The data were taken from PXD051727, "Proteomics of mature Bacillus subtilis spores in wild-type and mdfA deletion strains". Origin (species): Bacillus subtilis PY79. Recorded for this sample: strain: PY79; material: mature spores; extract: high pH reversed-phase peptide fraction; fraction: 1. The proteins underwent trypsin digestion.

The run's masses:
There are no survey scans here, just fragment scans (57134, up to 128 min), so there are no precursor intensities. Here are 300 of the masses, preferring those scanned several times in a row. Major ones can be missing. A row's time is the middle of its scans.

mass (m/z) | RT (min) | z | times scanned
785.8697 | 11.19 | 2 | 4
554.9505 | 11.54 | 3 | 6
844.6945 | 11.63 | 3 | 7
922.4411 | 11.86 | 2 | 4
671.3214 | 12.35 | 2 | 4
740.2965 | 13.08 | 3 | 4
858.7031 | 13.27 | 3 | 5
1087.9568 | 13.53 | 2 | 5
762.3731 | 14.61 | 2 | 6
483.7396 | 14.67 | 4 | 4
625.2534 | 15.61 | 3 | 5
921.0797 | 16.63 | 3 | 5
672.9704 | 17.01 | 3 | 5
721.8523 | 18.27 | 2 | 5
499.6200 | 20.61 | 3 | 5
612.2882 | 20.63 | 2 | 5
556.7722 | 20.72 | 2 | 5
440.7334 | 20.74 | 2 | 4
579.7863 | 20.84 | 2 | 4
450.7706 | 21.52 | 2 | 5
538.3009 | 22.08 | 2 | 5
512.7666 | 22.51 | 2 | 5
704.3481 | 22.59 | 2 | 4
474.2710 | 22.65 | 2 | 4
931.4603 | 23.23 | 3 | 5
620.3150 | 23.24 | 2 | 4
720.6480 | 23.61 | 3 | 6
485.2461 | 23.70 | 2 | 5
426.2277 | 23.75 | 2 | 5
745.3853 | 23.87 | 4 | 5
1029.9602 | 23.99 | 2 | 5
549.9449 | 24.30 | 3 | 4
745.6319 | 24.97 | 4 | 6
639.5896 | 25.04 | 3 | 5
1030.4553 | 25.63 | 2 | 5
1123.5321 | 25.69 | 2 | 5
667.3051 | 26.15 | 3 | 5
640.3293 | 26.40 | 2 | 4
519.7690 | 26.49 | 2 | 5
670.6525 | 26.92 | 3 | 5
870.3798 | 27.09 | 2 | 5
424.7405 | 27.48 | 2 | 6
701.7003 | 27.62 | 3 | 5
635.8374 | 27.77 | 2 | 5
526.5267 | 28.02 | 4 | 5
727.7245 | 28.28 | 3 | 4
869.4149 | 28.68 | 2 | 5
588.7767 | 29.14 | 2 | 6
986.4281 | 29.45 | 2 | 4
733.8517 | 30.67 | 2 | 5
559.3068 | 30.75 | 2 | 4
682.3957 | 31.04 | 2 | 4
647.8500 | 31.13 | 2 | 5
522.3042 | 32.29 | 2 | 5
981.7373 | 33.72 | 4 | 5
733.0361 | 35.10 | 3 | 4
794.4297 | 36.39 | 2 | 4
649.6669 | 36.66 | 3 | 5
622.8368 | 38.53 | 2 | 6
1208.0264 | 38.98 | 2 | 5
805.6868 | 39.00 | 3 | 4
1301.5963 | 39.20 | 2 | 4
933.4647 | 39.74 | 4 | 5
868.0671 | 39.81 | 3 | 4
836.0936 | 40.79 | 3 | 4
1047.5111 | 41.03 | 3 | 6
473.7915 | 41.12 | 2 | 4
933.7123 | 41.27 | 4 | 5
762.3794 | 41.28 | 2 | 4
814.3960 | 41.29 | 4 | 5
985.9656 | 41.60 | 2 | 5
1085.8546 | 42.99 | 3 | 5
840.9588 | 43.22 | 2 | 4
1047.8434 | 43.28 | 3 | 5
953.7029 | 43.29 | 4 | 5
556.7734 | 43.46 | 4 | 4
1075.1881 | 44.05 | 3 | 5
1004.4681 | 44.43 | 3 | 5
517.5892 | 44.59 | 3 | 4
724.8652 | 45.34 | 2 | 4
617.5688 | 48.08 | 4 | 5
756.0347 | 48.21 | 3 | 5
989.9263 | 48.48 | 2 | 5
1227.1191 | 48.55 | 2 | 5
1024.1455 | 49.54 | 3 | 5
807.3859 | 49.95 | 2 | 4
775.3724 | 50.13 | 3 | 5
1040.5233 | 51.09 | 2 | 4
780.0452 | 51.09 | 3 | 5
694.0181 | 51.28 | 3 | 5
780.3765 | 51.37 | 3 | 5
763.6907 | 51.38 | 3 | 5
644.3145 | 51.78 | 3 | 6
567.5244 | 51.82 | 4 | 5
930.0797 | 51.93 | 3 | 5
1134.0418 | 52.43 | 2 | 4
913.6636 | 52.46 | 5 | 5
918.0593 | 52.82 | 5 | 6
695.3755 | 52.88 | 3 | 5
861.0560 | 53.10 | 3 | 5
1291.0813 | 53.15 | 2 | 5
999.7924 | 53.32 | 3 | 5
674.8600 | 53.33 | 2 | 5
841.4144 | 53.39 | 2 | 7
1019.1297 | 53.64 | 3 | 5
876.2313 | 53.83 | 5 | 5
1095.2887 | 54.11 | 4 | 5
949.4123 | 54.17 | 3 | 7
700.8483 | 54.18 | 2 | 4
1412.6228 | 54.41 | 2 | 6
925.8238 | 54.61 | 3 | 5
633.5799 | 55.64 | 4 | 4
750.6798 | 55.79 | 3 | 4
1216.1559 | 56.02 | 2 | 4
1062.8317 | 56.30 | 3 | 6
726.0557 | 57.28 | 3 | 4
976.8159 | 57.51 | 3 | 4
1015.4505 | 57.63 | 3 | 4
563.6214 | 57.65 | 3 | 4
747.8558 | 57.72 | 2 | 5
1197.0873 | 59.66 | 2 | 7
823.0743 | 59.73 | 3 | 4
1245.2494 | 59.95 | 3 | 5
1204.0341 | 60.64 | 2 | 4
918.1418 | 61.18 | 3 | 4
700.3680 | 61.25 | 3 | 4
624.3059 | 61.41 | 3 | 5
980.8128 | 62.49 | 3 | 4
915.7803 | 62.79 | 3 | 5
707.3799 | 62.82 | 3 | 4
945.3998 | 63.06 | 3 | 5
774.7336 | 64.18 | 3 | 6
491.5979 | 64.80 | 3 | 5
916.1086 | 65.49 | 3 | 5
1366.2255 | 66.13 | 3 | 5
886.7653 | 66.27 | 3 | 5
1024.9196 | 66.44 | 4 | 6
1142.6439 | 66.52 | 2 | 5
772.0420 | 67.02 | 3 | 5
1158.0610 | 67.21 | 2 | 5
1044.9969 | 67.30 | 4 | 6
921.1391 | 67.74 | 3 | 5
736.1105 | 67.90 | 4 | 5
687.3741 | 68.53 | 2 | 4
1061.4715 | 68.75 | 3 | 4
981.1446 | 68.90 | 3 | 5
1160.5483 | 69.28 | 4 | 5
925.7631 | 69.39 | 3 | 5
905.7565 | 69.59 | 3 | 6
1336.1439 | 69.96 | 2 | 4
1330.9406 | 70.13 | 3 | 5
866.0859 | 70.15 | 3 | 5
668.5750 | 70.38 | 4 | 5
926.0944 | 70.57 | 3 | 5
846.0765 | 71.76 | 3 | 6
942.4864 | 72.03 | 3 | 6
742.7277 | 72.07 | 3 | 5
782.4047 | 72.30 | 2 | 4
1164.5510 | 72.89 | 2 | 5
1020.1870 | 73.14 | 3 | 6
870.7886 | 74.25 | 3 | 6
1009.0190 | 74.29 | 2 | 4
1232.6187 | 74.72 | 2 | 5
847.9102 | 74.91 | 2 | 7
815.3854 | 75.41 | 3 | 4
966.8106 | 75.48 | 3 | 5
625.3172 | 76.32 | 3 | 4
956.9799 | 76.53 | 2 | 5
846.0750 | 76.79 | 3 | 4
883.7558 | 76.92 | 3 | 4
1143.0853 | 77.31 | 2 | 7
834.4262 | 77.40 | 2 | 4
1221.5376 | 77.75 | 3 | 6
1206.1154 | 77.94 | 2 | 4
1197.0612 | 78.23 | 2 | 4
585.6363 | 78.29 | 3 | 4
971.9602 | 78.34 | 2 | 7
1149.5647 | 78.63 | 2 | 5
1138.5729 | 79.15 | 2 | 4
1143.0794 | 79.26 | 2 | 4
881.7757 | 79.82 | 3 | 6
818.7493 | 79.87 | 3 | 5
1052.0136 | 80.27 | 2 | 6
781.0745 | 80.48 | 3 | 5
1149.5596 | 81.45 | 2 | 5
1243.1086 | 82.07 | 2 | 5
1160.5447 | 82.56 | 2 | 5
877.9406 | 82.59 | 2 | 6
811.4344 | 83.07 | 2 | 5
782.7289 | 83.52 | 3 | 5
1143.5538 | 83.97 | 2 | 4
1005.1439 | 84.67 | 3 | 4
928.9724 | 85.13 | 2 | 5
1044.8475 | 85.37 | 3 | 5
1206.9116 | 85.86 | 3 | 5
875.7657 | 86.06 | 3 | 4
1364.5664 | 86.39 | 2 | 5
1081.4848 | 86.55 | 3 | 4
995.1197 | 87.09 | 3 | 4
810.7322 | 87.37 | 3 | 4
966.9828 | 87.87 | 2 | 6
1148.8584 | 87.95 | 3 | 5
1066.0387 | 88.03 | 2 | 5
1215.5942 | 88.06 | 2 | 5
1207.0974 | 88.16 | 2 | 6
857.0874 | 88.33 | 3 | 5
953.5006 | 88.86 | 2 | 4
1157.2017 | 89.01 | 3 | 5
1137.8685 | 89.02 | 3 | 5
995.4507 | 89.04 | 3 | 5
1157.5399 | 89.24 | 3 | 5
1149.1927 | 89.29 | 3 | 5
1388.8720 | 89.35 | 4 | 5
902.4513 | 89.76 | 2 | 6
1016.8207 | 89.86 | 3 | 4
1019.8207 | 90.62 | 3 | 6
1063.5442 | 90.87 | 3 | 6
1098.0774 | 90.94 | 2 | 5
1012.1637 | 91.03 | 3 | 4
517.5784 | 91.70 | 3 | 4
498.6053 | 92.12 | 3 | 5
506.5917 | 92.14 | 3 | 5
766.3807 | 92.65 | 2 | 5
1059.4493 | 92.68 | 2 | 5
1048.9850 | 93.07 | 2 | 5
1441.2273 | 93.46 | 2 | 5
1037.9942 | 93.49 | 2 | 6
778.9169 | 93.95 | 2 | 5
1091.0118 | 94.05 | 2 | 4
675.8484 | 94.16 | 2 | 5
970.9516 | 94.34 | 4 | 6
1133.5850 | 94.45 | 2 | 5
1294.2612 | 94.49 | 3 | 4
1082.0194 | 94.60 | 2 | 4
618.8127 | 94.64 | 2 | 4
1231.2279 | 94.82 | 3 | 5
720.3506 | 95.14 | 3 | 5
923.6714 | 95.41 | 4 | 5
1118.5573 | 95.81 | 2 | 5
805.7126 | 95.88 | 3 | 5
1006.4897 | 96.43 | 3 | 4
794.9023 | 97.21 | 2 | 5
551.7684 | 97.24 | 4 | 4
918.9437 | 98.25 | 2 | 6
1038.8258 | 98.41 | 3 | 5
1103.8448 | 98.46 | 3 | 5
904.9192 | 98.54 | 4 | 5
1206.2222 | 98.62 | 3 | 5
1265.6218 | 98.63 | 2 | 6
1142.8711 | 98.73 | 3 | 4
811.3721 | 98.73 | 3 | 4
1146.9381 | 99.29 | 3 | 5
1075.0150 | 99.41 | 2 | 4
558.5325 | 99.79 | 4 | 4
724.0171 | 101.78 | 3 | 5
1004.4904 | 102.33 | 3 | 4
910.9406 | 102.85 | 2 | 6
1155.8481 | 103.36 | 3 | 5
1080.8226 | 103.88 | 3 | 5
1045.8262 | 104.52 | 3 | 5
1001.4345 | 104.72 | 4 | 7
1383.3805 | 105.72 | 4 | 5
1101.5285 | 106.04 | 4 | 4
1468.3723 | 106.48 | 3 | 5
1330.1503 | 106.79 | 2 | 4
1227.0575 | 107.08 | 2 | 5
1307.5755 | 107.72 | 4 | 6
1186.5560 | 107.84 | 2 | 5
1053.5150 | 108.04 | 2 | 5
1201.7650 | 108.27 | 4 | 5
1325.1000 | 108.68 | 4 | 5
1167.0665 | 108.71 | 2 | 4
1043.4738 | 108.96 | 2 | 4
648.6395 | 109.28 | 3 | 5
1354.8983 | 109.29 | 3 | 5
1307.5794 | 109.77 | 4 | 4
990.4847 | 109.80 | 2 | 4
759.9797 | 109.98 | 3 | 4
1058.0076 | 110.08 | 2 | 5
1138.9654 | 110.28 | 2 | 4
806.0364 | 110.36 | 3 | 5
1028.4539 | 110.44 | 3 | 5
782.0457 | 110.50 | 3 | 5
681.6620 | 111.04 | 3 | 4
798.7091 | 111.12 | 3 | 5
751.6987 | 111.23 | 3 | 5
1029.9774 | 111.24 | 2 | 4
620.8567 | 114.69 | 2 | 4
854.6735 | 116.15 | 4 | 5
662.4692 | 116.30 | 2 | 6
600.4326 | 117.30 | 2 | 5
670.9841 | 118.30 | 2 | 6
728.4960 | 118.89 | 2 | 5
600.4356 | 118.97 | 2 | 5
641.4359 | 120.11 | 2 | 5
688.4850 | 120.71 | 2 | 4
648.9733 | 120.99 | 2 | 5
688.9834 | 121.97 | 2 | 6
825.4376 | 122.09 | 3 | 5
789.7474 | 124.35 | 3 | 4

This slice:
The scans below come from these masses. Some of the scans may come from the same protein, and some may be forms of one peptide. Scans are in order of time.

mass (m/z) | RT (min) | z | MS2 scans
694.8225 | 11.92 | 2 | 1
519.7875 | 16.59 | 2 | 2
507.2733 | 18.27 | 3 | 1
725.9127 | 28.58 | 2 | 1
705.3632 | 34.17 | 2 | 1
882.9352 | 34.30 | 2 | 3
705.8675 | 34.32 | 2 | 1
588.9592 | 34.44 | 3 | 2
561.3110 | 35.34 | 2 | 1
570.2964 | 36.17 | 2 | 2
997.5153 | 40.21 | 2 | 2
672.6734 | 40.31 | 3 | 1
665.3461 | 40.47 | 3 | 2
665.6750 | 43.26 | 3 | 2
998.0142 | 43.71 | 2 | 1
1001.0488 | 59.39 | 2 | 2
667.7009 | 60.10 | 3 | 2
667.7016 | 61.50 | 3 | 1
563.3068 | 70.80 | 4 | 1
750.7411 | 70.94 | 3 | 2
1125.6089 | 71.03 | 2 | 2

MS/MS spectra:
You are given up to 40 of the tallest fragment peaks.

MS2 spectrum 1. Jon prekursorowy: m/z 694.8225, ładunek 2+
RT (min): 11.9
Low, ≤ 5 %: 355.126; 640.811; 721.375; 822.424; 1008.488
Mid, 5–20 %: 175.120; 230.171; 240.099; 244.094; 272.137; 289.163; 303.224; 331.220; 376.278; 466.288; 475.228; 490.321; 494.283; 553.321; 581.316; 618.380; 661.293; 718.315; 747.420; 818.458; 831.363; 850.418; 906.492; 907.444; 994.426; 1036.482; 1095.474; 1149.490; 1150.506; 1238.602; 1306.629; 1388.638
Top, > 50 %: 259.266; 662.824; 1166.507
Fragment annotation: 175.12 y1, 289.16 y2, 475.23 y4, 661.29 y6, 331.22 b1, 494.28 b2, 581.32 b3, 272.14 y2-NH3, 831.36 y8-CH4SO, 994.43 y9-CH4SO, 721.38 b5-CH4SO, 850.42 b6-CH4SO, 907.44 b7-CH4SO, 1036.48 b8-CH4SO, 303.22 a1, 466.29 a2, 553.32 a3, 662.82 prec-CH4SO++, 1388.64 prec, 230.17 whole tag
Proposed peptide: (+229.16)-TYSM(+15.99)GEGENR
Chance of being right: 0.90
Protein: RNA-binding protein KhpB (khpB, Q01620)

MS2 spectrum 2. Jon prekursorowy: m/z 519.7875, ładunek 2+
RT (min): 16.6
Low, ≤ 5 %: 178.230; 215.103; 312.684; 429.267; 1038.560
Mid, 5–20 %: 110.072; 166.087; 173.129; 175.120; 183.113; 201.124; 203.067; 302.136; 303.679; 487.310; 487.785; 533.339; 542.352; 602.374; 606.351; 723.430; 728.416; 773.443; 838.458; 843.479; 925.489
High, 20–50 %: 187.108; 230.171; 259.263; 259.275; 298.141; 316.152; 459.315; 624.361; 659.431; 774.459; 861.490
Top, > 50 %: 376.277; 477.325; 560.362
Fragment annotation: 376.28 y1, 477.33 y2, 624.36 y3, 723.43 y4, 838.46 y5, 925.49 y6, 201.12 b2, 316.15 b3, 459.32 y2-H2O, 560.36 y3-CH4SO, 606.35 y3-H2O, 659.43 y4-CH4SO, 774.46 y5-CH4SO, 861.49 y6-CH4SO, 183.11 b2-H2O, 298.14 b3-H2O, 173.13 a2, 187.11 int(DV-CO), 203.07 int(SD), 215.10 int(DV), 302.14 int(SDV), 230.17 whole tag
Proposed peptide: ISDVM(+15.99)TK(+229.16)
Chance of being right: 0.99
Protein: Inosine-5'-monophosphate dehydrogenase (guaB, P21879)

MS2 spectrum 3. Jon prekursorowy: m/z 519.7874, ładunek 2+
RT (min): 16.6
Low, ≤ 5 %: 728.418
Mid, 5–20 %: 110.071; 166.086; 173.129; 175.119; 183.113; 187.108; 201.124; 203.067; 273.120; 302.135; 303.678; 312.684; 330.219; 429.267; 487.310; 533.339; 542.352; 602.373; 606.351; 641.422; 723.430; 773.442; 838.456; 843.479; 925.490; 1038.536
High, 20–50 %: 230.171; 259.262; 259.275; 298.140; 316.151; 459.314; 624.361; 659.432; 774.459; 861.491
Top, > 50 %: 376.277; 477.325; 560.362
Same precursor as scan 2 and at about the same time. Shared peaks include scan 2's b2, b3, y1, y2, y3, y4, y5 and y6.
Fragment annotation: 376.28 y1, 477.33 y2, 624.36 y3, 723.43 y4, 838.46 y5, 925.49 y6, 201.12 b2, 316.15 b3, 459.31 y2-H2O, 560.36 y3-CH4SO, 606.35 y3-H2O, 659.43 y4-CH4SO, 774.46 y5-CH4SO, 861.49 y6-CH4SO, 183.11 b2-H2O, 298.14 b3-H2O, 173.13 a2, 203.07 int(SD), 302.14 int(SDV), 230.17 whole tag
Proposed peptide: ISDVM(+15.99)TK(+229.16)
Chance of being right: 0.99
Protein: Inosine-5'-monophosphate dehydrogenase (guaB, P21879)

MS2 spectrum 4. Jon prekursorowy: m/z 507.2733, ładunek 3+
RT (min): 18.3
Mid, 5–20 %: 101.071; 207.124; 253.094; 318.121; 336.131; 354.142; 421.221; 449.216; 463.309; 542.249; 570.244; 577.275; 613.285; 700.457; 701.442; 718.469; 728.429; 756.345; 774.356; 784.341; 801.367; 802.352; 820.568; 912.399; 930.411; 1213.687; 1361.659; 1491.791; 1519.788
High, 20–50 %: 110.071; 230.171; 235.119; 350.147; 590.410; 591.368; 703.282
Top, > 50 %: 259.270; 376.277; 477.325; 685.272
Fragment annotation: 376.28 y1, 477.33 y2, 590.41 y3, 718.47 y4, 354.14 b3, 703.28 b6, 802.35 b7, 930.41 b8, 700.46 y4-H2O, 701.44 y4-NH3, 336.13 b3-H2O, 570.24 b5-H2O, 685.27 b6-H2O, 784.34 b7-H2O, 912.40 b8-H2O, 774.36 a7, 207.12 int(HP-CO), 235.12 int(HP), 253.09 int(HD), 350.15 int(PHD), 449.22 int(PHDV), 577.28 int(PHDVQ), 101.07 Q immonium, 110.07 H immonium, 230.17 whole tag
Proposed peptide: ESHPHDVQITK(+229.16)
Chance of being right: 0.99
Protein: Inosine-5'-monophosphate dehydrogenase (guaB, P21879)

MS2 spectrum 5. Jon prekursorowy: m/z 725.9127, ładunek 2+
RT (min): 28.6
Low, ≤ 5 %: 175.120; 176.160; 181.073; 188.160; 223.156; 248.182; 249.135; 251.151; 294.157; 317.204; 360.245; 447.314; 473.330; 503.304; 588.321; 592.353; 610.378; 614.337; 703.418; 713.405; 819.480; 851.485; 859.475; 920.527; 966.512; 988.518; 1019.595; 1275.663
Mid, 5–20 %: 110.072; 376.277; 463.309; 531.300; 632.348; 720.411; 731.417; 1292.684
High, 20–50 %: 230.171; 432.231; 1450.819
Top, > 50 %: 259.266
Fragment annotation: 376.28 y1, 463.31 y2, 592.35 y3, 720.41 y4, 819.48 y5, 920.53 y6, 1019.60 y7, 317.20 b1, 432.23 b2, 531.30 b3, 632.35 b4, 731.42 b5, 859.48 b6, 988.52 b7, 614.34 b4-H2O, 713.41 b5-H2O, 503.30 a3, 703.42 a5, 1450.82 prec, 230.17 whole tag
Proposed peptide: (+229.16)-SDVTVQESK(+229.16)
Chance of being right: 0.99
Protein: RNA-binding protein KhpB (khpB, Q01620)

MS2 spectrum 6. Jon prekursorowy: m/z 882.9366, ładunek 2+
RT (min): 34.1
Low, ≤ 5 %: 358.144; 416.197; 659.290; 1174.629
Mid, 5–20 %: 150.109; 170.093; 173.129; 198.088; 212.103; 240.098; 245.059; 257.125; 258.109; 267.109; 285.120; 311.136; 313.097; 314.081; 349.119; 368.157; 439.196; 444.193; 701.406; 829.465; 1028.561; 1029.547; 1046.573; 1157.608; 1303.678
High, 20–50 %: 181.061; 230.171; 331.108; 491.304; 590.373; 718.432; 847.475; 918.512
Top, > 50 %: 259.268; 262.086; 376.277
Fragment annotation: 376.28 y1, 491.30 y2, 590.37 y3, 718.43 y4, 847.48 y5, 918.51 y6, 1046.57 y7, 1174.63 y8, 1303.68 y9, 262.09 b2, 349.12 b3, 701.41 y4-NH3, 829.47 y5-H2O, 1028.56 y7-H2O, 1029.55 y7-NH3, 1157.61 y8-NH3, 198.09 b2-CH4SO, 245.06 b2-NH3, 285.12 b3-CH4SO, 331.11 b3-H2O, 444.19 b4-H2O, 240.10 int(EQ-H2O), 257.13 int(QQ), 258.11 int(EQ), 230.17 whole tag
Proposed peptide: NM(+15.99)SIEQQAEQVDK(+229.16)
Chance of being right: 0.99
Protein: Inosine-5'-monophosphate dehydrogenase (guaB, P21879)

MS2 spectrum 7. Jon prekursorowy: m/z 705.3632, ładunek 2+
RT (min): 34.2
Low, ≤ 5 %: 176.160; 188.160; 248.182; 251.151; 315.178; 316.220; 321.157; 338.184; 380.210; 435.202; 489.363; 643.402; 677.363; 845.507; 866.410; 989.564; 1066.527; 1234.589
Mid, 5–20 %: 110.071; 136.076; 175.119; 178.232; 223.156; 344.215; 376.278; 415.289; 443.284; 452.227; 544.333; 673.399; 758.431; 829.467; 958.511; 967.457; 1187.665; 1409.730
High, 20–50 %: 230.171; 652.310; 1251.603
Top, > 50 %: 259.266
Fragment annotation: 175.12 y1, 338.18 y2, 452.23 y3, 652.31 y5, 866.41 y7, 967.46 y8, 1066.53 y9, 344.22 b1, 443.28 b2, 544.33 b3, 643.40 b4, 758.43 b5, 829.47 b6, 958.51 b7, 321.16 y2-NH3, 435.20 y3-NH3, 316.22 a1, 415.29 a2, 1409.73 prec, 136.08 Y immonium, 230.17 whole tag
Proposed peptide: (+229.16)-NVTVDAENYR
Chance of being right: 0.99
Protein: RNA-binding protein KhpB (khpB, Q01620)

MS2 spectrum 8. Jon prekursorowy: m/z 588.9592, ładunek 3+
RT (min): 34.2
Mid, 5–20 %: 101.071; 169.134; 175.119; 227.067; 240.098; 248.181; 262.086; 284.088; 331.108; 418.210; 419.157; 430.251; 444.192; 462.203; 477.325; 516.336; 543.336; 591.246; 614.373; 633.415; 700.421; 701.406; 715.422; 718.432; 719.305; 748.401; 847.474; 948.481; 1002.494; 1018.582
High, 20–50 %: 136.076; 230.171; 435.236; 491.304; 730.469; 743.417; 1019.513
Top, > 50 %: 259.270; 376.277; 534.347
Same neutral mass as scan 6, at another charge and at about the same time. The peaks in common include scan 6's b2, y1, y2, y4 and y5.
Fragment annotation: 376.28 y1, 491.30 y2, 718.43 y4, 847.47 y5, 262.09 b2, 462.20 b4, 591.25 b5, 719.31 b6, 700.42 y4-H2O, 701.41 y4-NH3, 331.11 b3-H2O, 444.19 b4-H2O, 101.07 Q immonium, 230.17 whole tag
Proposed peptide: NM(+15.99)SIEQQAEQVDK(+229.16)
Chance of being right: 0.99
Protein: Inosine-5'-monophosphate dehydrogenase (guaB, P21879)

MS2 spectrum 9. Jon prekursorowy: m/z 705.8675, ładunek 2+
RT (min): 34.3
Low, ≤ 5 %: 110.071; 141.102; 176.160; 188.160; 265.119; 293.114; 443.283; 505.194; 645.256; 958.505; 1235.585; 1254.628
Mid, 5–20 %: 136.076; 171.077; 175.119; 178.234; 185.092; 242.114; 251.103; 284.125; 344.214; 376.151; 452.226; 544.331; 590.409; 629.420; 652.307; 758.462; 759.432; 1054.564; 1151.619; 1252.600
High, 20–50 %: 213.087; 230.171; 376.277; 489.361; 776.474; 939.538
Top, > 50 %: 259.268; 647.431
Fragment annotation: 175.12 y1, 452.23 y3, 652.31 y5, 344.21 b1, 443.28 b2, 544.33 b3, 958.51 b7, 136.08 Y immonium, 230.17 whole tag
Proposed peptide: (+229.16)-NVTVDAENYR selected as M+1
Chance of being right: 0.80
Not ruled out: something unlisted [0.20]
Protein: RNA-binding protein KhpB (khpB, Q01620), if the peptide is right

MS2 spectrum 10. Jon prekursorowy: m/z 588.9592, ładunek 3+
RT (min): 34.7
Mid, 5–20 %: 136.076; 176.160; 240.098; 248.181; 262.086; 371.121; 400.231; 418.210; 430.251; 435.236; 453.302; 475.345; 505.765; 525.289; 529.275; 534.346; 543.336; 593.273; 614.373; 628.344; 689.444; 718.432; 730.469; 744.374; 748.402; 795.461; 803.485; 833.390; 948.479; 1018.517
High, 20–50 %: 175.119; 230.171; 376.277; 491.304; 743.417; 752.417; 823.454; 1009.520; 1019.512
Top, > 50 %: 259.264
The same precursor as scan 8 and at about the same time. Recurring here: that scan's b2, y1, y2 and y4.
Fragment annotation: 376.28 y1, 491.30 y2, 718.43 y4, 262.09 b2, 230.17 whole tag
Proposed peptide: NM(+15.99)SIEQQAEQVDK(+229.16)
Chance of being right: 0.70
Not ruled out: something unlisted [0.30]
Protein: Inosine-5'-monophosphate dehydrogenase (guaB, P21879), if the peptide is right

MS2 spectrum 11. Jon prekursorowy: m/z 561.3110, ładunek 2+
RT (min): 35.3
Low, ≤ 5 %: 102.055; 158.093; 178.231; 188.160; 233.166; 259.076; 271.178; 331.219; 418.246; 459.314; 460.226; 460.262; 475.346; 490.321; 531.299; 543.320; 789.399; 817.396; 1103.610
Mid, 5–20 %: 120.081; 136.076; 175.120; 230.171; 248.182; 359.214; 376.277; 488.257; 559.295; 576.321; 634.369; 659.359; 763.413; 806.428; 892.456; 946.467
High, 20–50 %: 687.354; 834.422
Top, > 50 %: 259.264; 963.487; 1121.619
Fragment annotation: 175.12 y1, 634.37 y5, 763.41 y6, 359.21 b1, 488.26 b2, 559.30 b3, 687.35 b4, 834.42 b5, 158.09 y1-NH3, 271.18 y2-NH3, 418.25 y3-NH3, 817.40 b5-NH3, 331.22 a1, 460.26 a2, 531.30 a3, 659.36 a4, 806.43 a5, 1121.62 prec, 102.06 E immonium, 120.08 F immonium, 230.17 whole tag
Proposed peptide: (+229.16)-EEAQFIR
Chance of being right: 0.99
Protein: Inosine-5'-monophosphate dehydrogenase (guaB, P21879)

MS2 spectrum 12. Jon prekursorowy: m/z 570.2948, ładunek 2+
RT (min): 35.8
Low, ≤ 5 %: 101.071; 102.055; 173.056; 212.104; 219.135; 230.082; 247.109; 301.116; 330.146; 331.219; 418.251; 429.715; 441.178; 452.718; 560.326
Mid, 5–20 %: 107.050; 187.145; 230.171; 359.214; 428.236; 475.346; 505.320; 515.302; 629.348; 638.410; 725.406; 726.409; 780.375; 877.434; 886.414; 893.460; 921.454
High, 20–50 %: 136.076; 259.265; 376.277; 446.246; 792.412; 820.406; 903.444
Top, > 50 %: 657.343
Fragment annotation: 219.14 y2, 359.21 b1, 446.25 b2, 657.34 b4, 820.41 b5, 921.45 b6, 428.24 b2-H2O, 903.44 b6-H2O, 331.22 a1, 418.25 a2, 515.30 a3, 629.35 a4, 792.41 a5, 893.46 a6, 212.10 int(PN), 102.06 E immonium, 136.08 Y immonium, 230.17 whole tag
Proposed peptide: (+229.16)-ESPNYTIS
Chance of being right: 0.95
Protein: Inosine-5'-monophosphate dehydrogenase (guaB, P21879)

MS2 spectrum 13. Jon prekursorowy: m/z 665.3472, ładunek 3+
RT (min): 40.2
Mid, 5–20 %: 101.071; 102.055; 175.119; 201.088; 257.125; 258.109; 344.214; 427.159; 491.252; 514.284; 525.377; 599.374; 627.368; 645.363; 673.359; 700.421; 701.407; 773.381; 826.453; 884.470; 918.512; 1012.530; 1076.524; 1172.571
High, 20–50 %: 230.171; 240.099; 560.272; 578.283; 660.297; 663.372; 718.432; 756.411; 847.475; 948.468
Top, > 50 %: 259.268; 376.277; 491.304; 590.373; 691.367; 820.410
Relative to scan 6, the neutral mass is about 229.16 Da heavier. Shared peaks include that scan's y1, y2, y3, y4, y5 and y6. Moved by the same mass: scan 6's b2 to 491.25, b3 to 578.28.
Fragment annotation: 376.28 y1, 491.30 y2, 590.37 y3, 718.43 y4, 847.48 y5, 918.51 y6, 344.21 b1, 491.25 b2, 578.28 b3, 691.37 b4, 820.41 b5, 948.47 b6, 1076.52 b7, 700.42 y4-H2O, 701.41 y4-NH3, 514.28 b3-CH4SO, 560.27 b3-H2O, 627.37 b4-CH4SO, 673.36 b4-H2O, 756.41 b5-CH4SO, 884.47 b6-CH4SO, 1012.53 b7-CH4SO, 663.37 a4, 201.09 int(AE), 240.10 int(EQ-H2O), 257.13 int(QQ), 258.11 int(EQ), 101.07 Q immonium, 102.06 E immonium, 230.17 whole tag
Proposed peptide: (+229.16)-NM(+15.99)SIEQQAEQVDK(+229.16)
Chance of being right: 0.99
Protein: Inosine-5'-monophosphate dehydrogenase (guaB, P21879)

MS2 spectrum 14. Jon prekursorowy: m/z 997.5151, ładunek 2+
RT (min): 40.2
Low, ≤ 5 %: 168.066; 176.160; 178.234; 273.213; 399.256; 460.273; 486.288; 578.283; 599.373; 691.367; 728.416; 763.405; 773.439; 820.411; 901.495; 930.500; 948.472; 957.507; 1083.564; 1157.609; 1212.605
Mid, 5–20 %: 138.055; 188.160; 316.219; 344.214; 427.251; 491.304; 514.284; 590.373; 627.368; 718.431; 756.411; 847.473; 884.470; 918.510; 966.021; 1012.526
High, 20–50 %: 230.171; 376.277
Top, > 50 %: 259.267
The same neutral mass as scan 13, at another charge and at about the same time. Recurring here: that scan's b5, b6, y1, y2, y3, y4, y5 and y6.
Fragment annotation: 376.28 y1, 491.30 y2, 590.37 y3, 718.43 y4, 847.47 y5, 918.51 y6, 344.21 b1, 578.28 b3, 691.37 b4, 820.41 b5, 948.47 b6, 1157.61 y8-NH3, 427.25 b2-CH4SO, 514.28 b3-CH4SO, 627.37 b4-CH4SO, 756.41 b5-CH4SO, 884.47 b6-CH4SO, 1012.53 b7-CH4SO, 1083.56 b8-CH4SO, 1212.61 b9-CH4SO, 316.22 a1, 230.17 whole tag
Proposed peptide: (+229.16)-NM(+15.99)SIEQQAEQVDK(+229.16)
Chance of being right: 0.99
Protein: Inosine-5'-monophosphate dehydrogenase (guaB, P21879)

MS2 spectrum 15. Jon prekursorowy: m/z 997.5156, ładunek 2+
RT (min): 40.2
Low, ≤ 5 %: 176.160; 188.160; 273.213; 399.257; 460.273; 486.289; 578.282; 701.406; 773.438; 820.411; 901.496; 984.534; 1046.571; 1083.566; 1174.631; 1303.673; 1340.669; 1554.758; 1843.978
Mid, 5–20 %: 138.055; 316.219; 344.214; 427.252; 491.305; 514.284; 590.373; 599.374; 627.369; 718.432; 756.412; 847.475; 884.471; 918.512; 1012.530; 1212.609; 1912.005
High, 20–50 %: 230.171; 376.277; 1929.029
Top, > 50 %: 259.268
Same precursor as scan 14 and at about the same time. Shared peaks include scan 14's b3, b5, y1, y2, y3, y4, y5 and y6.
Fragment annotation: 376.28 y1, 491.31 y2, 590.37 y3, 718.43 y4, 847.48 y5, 918.51 y6, 1046.57 y7, 1174.63 y8, 1303.67 y9, 344.21 b1, 578.28 b3, 820.41 b5, 701.41 y4-NH3, 427.25 b2-CH4SO, 514.28 b3-CH4SO, 627.37 b4-CH4SO, 756.41 b5-CH4SO, 884.47 b6-CH4SO, 1012.53 b7-CH4SO, 1083.57 b8-CH4SO, 1212.61 b9-CH4SO, 1340.67 b10-CH4SO, 1554.76 b12-CH4SO, 316.22 a1, 230.17 whole tag
Proposed peptide: (+229.16)-NM(+15.99)SIEQQAEQVDK(+229.16)
Chance of being right: 0.99
Protein: Inosine-5'-monophosphate dehydrogenase (guaB, P21879)

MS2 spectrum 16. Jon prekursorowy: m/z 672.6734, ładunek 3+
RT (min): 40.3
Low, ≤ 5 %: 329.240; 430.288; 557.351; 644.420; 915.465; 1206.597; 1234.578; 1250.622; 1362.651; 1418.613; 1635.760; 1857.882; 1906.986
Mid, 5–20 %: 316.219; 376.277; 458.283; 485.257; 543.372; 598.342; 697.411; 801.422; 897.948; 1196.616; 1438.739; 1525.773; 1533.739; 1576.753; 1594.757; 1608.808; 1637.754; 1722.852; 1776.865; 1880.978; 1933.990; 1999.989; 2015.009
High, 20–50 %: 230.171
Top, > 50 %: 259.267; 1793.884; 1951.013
Fragment annotation: -
Proposed peptide: no reliable match

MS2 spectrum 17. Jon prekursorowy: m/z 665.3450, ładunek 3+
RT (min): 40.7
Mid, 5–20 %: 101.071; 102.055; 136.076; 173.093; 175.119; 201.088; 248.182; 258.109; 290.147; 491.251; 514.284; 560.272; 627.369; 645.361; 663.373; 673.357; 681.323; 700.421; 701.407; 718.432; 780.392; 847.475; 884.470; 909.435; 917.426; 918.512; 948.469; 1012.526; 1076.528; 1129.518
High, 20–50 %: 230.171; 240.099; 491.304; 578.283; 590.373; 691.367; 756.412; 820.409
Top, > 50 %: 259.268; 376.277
The same neutral mass as scan 14, in a different charge state. Shared peaks include that scan's b5, b6, y1, y2, y3, y4, y5 and y6.
Fragment annotation: 376.28 y1, 491.30 y2, 590.37 y3, 718.43 y4, 847.48 y5, 918.51 y6, 491.25 b2, 578.28 b3, 691.37 b4, 820.41 b5, 948.47 b6, 1076.53 b7, 700.42 y4-H2O, 701.41 y4-NH3, 514.28 b3-CH4SO, 560.27 b3-H2O, 627.37 b4-CH4SO, 673.36 b4-H2O, 756.41 b5-CH4SO, 884.47 b6-CH4SO, 1012.53 b7-CH4SO, 663.37 a4, 173.09 int(AE-CO), 201.09 int(AE), 240.10 int(EQ-H2O), 258.11 int(EQ), 101.07 Q immonium, 102.06 E immonium, 230.17 whole tag
Proposed peptide: (+229.16)-NM(+15.99)SIEQQAEQVDK(+229.16)
Chance of being right: 0.99
Protein: Inosine-5'-monophosphate dehydrogenase (guaB, P21879)

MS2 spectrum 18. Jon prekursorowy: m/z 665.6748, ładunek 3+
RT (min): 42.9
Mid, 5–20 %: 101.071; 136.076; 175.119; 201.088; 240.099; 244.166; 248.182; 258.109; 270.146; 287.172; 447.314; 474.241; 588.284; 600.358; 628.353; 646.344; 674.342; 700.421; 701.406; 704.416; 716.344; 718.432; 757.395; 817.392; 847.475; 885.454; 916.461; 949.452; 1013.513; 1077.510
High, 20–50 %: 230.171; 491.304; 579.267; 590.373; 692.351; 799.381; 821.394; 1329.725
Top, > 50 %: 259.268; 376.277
Against scan 13, the neutral mass is about 0.98 Da heavier. Shared peaks include that scan's y1, y2, y3, y4 and y5. Shifted by that mass: that scan's b3 to 579.27, b4 to 692.35, b5 to 821.39, b6 to 949.45, b7 to 1077.51.
Fragment annotation: 376.28 y1, 491.30 y2, 590.37 y3, 718.43 y4, 847.48 y5, 579.27 b3, 692.35 b4, 821.39 b5, 949.45 b6, 1077.51 b7, 700.42 y4-H2O, 701.41 y4-NH3, 628.35 b4-CH4SO, 674.34 b4-H2O, 757.40 b5-CH4SO, 885.45 b6-CH4SO, 1013.51 b7-CH4SO, 201.09 int(AE), 240.10 int(EQ-H2O), 258.11 int(EQ), 101.07 Q immonium, 230.17 whole tag
Proposed peptide: (+229.16)-N(+0.98)M(+15.99)SIEQQAEQVDK(+229.16)
Chance of being right: 0.98
Protein: Inosine-5'-monophosphate dehydrogenase (guaB, P21879)

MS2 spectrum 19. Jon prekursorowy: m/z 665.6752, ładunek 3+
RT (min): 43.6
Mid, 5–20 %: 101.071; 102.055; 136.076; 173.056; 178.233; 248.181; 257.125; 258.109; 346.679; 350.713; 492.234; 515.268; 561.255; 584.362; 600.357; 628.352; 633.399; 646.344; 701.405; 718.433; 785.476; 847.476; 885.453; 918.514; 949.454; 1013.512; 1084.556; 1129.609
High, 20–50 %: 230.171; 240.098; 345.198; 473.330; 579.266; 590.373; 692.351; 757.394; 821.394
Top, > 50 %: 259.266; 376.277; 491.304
Same precursor as scan 18. Shared peaks include scan 18's b4, b5, b6, y1, y2, y3, y4 and y5.
Fragment annotation: 376.28 y1, 491.30 y2, 590.37 y3, 718.43 y4, 847.48 y5, 918.51 y6, 345.20 b1, 492.23 b2, 579.27 b3, 692.35 b4, 821.39 b5, 949.45 b6, 701.41 y4-NH3, 350.71 y4-H2O++, 515.27 b3-CH4SO, 561.26 b3-H2O, 628.35 b4-CH4SO, 757.39 b5-CH4SO, 885.45 b6-CH4SO, 1013.51 b7-CH4SO, 1084.56 b8-CH4SO, 240.10 int(EQ-H2O), 257.13 int(QQ), 258.11 int(EQ), 101.07 Q immonium, 102.06 E immonium, 230.17 whole tag
Proposed peptide: (+229.16)-N(+0.98)M(+15.99)SIEQQAEQVDK(+229.16)
Chance of being right: 0.99
Protein: Inosine-5'-monophosphate dehydrogenase (guaB, P21879)

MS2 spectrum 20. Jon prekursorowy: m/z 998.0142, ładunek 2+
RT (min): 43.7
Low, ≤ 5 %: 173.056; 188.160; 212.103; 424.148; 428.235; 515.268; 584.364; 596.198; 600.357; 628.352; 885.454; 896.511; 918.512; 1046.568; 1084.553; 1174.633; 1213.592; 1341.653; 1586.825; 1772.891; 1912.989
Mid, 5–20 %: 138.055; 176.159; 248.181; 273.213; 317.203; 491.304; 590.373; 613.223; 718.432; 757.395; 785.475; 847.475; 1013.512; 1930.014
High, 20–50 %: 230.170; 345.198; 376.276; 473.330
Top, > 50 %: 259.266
The same neutral mass as scan 19, at another charge and at about the same time. Shared peaks include scan 19's b1, y1, y2, y3, y4, y5 and y6.
Fragment annotation: 376.28 y1, 491.30 y2, 590.37 y3, 718.43 y4, 847.48 y5, 918.51 y6, 1046.57 y7, 1174.63 y8, 345.20 b1, 1586.83 y12-CH4SO, 428.24 b2-CH4SO, 515.27 b3-CH4SO, 628.35 b4-CH4SO, 757.40 b5-CH4SO, 885.45 b6-CH4SO, 1013.51 b7-CH4SO, 1084.55 b8-CH4SO, 1213.59 b9-CH4SO, 1341.65 b10-CH4SO, 317.20 a1, 230.17 whole tag
Proposed peptide: (+229.16)-N(+0.98)M(+15.99)SIEQQAEQVDK(+229.16)
Chance of being right: 0.90
Not ruled out: (+229.16)-NM(+15.99)SIEQQAEQVDK(+229.16) selected as M+1 [0.10]
Protein: Inosine-5'-monophosphate dehydrogenase (guaB, P21879)

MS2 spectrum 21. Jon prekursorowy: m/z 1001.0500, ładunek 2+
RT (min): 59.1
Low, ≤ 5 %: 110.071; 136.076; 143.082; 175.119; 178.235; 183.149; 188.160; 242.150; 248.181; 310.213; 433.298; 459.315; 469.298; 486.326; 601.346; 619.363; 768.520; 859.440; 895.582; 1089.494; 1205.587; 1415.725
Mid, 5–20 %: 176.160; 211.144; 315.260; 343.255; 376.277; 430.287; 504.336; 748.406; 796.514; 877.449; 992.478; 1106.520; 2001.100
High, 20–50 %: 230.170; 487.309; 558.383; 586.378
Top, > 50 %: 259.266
Fragment annotation: 376.28 y1, 504.34 y2, 619.36 y3, 748.41 y4, 877.45 y5, 992.48 y6, 1106.52 y7, 1205.59 y8, 1415.73 y10, 343.26 b1, 430.29 b2, 487.31 b3, 586.38 b4, 796.51 b6, 895.58 b7, 486.33 y2-H2O, 859.44 y5-H2O, 1089.49 y7-NH3, 469.30 b3-H2O, 315.26 a1, 459.32 a3, 558.38 a4, 768.52 a6, 2001.10 prec, 183.15 int(PI-CO), 211.14 int(PI), 310.21 int(VPI), 230.17 whole tag
Proposed peptide: (+229.16)-ISGVPIVNN(+0.98)EEDQK(+229.16)
Chance of being right: 0.99
Protein: Inosine-5'-monophosphate dehydrogenase (guaB, P21879)

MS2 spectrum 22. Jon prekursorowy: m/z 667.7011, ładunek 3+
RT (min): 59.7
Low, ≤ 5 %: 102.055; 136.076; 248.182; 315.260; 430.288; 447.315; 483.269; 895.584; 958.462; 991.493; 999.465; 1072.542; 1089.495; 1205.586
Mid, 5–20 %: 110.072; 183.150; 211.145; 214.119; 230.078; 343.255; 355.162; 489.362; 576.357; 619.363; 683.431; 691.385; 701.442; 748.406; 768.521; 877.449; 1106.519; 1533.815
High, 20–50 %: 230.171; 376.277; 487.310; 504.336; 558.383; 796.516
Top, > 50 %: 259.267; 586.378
The same neutral mass as scan 21, in a different charge state. A modification may sit on another residue here, which would move the fragments between the two sites. The peaks in common include scan 21's b7, y1, y2, y3, y4, y5, y7 and y8.
Fragment annotation: 376.28 y1, 504.34 y2, 619.36 y3, 748.41 y4, 877.45 y5, 991.49 y6, 1106.52 y7, 1205.59 y8, 343.26 b1, 430.29 b2, 487.31 b3, 586.38 b4, 683.43 b5, 796.52 b6, 895.58 b7, 1089.50 y7-NH3, 315.26 a1, 558.38 a4, 768.52 a6, 183.15 int(PI-CO), 211.15 int(PI), 230.08 int(N(+0.98)N), 102.06 E immonium, 230.17 whole tag
Proposed peptide: (+229.16)-ISGVPIVN(+0.98)NEEDQK(+229.16)
Chance of being right: 0.90
Not ruled out: (+229.16)-ISGVPIVNN(+0.98)EEDQK(+229.16) [0.05]
Protein: Inosine-5'-monophosphate dehydrogenase (guaB, P21879)

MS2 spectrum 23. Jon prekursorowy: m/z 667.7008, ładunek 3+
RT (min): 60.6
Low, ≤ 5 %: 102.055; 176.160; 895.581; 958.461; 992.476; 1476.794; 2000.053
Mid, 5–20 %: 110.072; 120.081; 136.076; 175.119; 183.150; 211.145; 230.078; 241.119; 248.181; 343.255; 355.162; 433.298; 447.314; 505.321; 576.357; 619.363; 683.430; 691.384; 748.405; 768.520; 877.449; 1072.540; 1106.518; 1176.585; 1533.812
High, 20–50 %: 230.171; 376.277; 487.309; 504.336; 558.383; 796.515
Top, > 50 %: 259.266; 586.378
Same precursor as scan 22. A modification may sit on another residue here, which would move the fragments between the two sites. Recurring here: scan 22's b6, b7, y1, y2, y3, y4, y5 and y7.
Fragment annotation: 376.28 y1, 504.34 y2, 619.36 y3, 748.41 y4, 877.45 y5, 992.48 y6, 1106.52 y7, 343.26 b1, 487.31 b3, 586.38 b4, 683.43 b5, 796.52 b6, 895.58 b7, 558.38 a4, 768.52 a6, 183.15 int(PI-CO), 211.15 int(PI), 230.08 int(NN(+0.98)), 102.06 E immonium, 230.17 whole tag
Proposed peptide: (+229.16)-ISGVPIVNN(+0.98)EEDQK(+229.16)
Chance of being right: 0.98
Protein: Inosine-5'-monophosphate dehydrogenase (guaB, P21879)

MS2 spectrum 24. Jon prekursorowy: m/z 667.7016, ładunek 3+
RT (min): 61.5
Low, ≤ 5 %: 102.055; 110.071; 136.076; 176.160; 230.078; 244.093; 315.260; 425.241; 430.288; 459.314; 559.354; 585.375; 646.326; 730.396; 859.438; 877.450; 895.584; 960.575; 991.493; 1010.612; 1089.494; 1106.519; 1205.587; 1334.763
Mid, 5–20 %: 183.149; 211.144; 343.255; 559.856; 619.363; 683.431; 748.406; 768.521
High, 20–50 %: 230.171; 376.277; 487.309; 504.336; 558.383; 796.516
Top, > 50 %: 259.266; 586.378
Same precursor as scan 22, but 2 min later. Shared peaks include that scan's y1, y2, y3, y4, y5, y6, y7 and y8.
Fragment annotation: 376.28 y1, 504.34 y2, 619.36 y3, 748.41 y4, 877.45 y5, 991.49 y6, 1106.52 y7, 1205.59 y8, 343.26 b1, 430.29 b2, 487.31 b3, 586.38 b4, 683.43 b5, 796.52 b6, 895.58 b7, 1010.61 b8, 730.40 y4-H2O, 859.44 y5-H2O, 1089.49 y7-NH3, 315.26 a1, 459.31 a3, 558.38 a4, 768.52 a6, 183.15 int(PI-CO), 211.14 int(PI), 230.08 int(N(+0.98)N), 244.09 int(NE), 425.24 int(PIVN(+0.98)), 102.06 E immonium, 230.17 whole tag
Proposed peptide: (+229.16)-ISGVPIVN(+0.98)NEEDQK(+229.16)
Chance of being right: 0.99
Protein: Inosine-5'-monophosphate dehydrogenase (guaB, P21879)

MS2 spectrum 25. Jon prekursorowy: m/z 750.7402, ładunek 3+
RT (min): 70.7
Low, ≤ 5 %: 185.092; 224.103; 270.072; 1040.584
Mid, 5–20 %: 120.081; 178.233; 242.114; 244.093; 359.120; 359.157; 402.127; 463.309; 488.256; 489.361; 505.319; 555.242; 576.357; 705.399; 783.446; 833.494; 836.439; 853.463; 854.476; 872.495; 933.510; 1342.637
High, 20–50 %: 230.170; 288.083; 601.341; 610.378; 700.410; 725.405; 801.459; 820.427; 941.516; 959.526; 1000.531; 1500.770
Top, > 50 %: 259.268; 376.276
Fragment annotation: 376.28 y1, 505.32 y2, 576.36 y3, 705.40 y4, 820.43 y5, 933.51 y6, 488.26 b2, 601.34 b3, 700.41 b4, 801.46 b5, 872.50 b6, 959.53 b7, 783.45 b5-H2O, 854.48 b6-H2O, 941.52 b7-H2O, 1040.58 b8-H2O, 230.17 whole tag
Proposed peptide: (+229.16)-EELVTASVGTTLDEAEK(+229.16)
Chance of being right: 0.99
Protein: Inosine-5'-monophosphate dehydrogenase (guaB, P21879)

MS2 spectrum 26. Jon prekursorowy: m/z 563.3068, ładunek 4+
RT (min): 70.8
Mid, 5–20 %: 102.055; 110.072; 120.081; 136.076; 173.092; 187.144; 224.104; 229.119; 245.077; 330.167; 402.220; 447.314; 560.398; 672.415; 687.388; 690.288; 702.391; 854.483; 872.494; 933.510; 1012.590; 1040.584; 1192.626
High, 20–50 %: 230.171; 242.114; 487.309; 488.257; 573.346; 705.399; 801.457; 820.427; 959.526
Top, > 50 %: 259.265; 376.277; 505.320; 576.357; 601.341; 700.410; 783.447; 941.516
Same neutral mass as scan 25, at another charge and at about the same time. Shared peaks include scan 25's b6, b7, y1, y2, y3, y4, y5 and y6.
Fragment annotation: 376.28 y1, 505.32 y2, 576.36 y3, 705.40 y4, 820.43 y5, 933.51 y6, 1192.63 y9, 488.26 b2, 601.34 b3, 700.41 b4, 801.46 b5, 872.49 b6, 959.53 b7, 487.31 y2-H2O, 687.39 y4-H2O, 783.45 b5-H2O, 854.48 b6-H2O, 941.52 b7-H2O, 1040.58 b8-H2O, 573.35 a3, 672.42 a4, 173.09 int(TA), 229.12 int(LD), 245.08 int(DE), 330.17 int(TLD), 102.06 E immonium, 230.17 whole tag
Proposed peptide: (+229.16)-EELVTASVGTTLDEAEK(+229.16)
Chance of being right: 0.99
Protein: Inosine-5'-monophosphate dehydrogenase (guaB, P21879)

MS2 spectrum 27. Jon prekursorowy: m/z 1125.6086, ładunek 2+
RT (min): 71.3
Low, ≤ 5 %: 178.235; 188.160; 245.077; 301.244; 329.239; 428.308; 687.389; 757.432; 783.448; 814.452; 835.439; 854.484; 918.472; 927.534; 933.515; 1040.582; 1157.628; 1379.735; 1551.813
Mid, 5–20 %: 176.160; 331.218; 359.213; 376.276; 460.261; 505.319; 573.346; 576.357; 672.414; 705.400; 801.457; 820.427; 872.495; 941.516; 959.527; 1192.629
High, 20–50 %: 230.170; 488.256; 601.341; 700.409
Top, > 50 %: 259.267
The same neutral mass as scan 25, in a different charge state. Recurring here: that scan's b6, b7, y1, y2, y3, y4, y5 and y6.
Fragment annotation: 376.28 y1, 505.32 y2, 576.36 y3, 705.40 y4, 820.43 y5, 933.52 y6, 1192.63 y9, 359.21 b1, 488.26 b2, 601.34 b3, 700.41 b4, 801.46 b5, 872.50 b6, 959.53 b7, 687.39 y4-H2O, 783.45 b5-H2O, 854.48 b6-H2O, 941.52 b7-H2O, 1040.58 b8-H2O, 331.22 a1, 460.26 a2, 573.35 a3, 672.41 a4, 245.08 int(DE), 230.17 whole tag
Proposed peptide: (+229.16)-EELVTASVGTTLDEAEK(+229.16)
Chance of being right: 0.99
Protein: Inosine-5'-monophosphate dehydrogenase (guaB, P21879)

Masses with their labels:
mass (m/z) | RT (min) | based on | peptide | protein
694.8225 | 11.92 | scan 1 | (+229.16)-TYSM(+15.99)GEGENR | khpB
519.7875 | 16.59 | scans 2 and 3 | ISDVM(+15.99)TK(+229.16) | guaB
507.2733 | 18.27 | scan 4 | ESHPHDVQITK(+229.16) | guaB
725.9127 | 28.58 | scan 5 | (+229.16)-SDVTVQESK(+229.16) | khpB
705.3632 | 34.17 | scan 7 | (+229.16)-NVTVDAENYR | khpB
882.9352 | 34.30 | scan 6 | NM(+15.99)SIEQQAEQVDK(+229.16) | guaB
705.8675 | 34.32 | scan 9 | (+229.16)-NVTVDAENYR selected as M+1 (uncertain) | khpB, if the peptide is right
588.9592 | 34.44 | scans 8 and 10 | NM(+15.99)SIEQQAEQVDK(+229.16) | guaB
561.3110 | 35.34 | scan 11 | (+229.16)-EEAQFIR | guaB
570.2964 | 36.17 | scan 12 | (+229.16)-ESPNYTIS | guaB
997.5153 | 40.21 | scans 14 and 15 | (+229.16)-NM(+15.99)SIEQQAEQVDK(+229.16) | guaB
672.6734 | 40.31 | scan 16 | unlabelled | -
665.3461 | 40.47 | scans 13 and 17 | (+229.16)-NM(+15.99)SIEQQAEQVDK(+229.16) | guaB
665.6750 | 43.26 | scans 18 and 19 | (+229.16)-N(+0.98)M(+15.99)SIEQQAEQVDK(+229.16) | guaB
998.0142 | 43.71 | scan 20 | (+229.16)-N(+0.98)M(+15.99)SIEQQAEQVDK(+229.16) | guaB
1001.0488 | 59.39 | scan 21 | (+229.16)-ISGVPIVNN(+0.98)EEDQK(+229.16) | guaB
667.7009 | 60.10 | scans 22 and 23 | (+229.16)-ISGVPIVNN(+0.98)EEDQK(+229.16) | guaB
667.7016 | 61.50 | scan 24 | (+229.16)-ISGVPIVN(+0.98)NEEDQK(+229.16) | guaB
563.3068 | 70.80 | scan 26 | (+229.16)-EELVTASVGTTLDEAEK(+229.16) | guaB
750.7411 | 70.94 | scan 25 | (+229.16)-EELVTASVGTTLDEAEK(+229.16) | guaB
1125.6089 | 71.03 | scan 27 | (+229.16)-EELVTASVGTTLDEAEK(+229.16) | guaB

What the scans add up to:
- Scans 1, 5 and 7: 3 peptides of RNA-binding protein KhpB (khpB, Q01620). These scans cover residues 79-87, 130-139 and 191-200 of its 208 residues. Scan 9 may belong here too.
- Scans 2, 3, 4, 6, 8, 11, 12, 13, 14, 15, 17, 18, 19, 20, 21, 22, 23, 24, 25, 26 and 27: 7 peptides of Inosine-5'-monophosphate dehydrogenase (guaB, P21879). These scans cover residues 75-87, 120-133, 153-176, 456-462 and 470-488 of its 488 residues. Scan 10 may belong here too.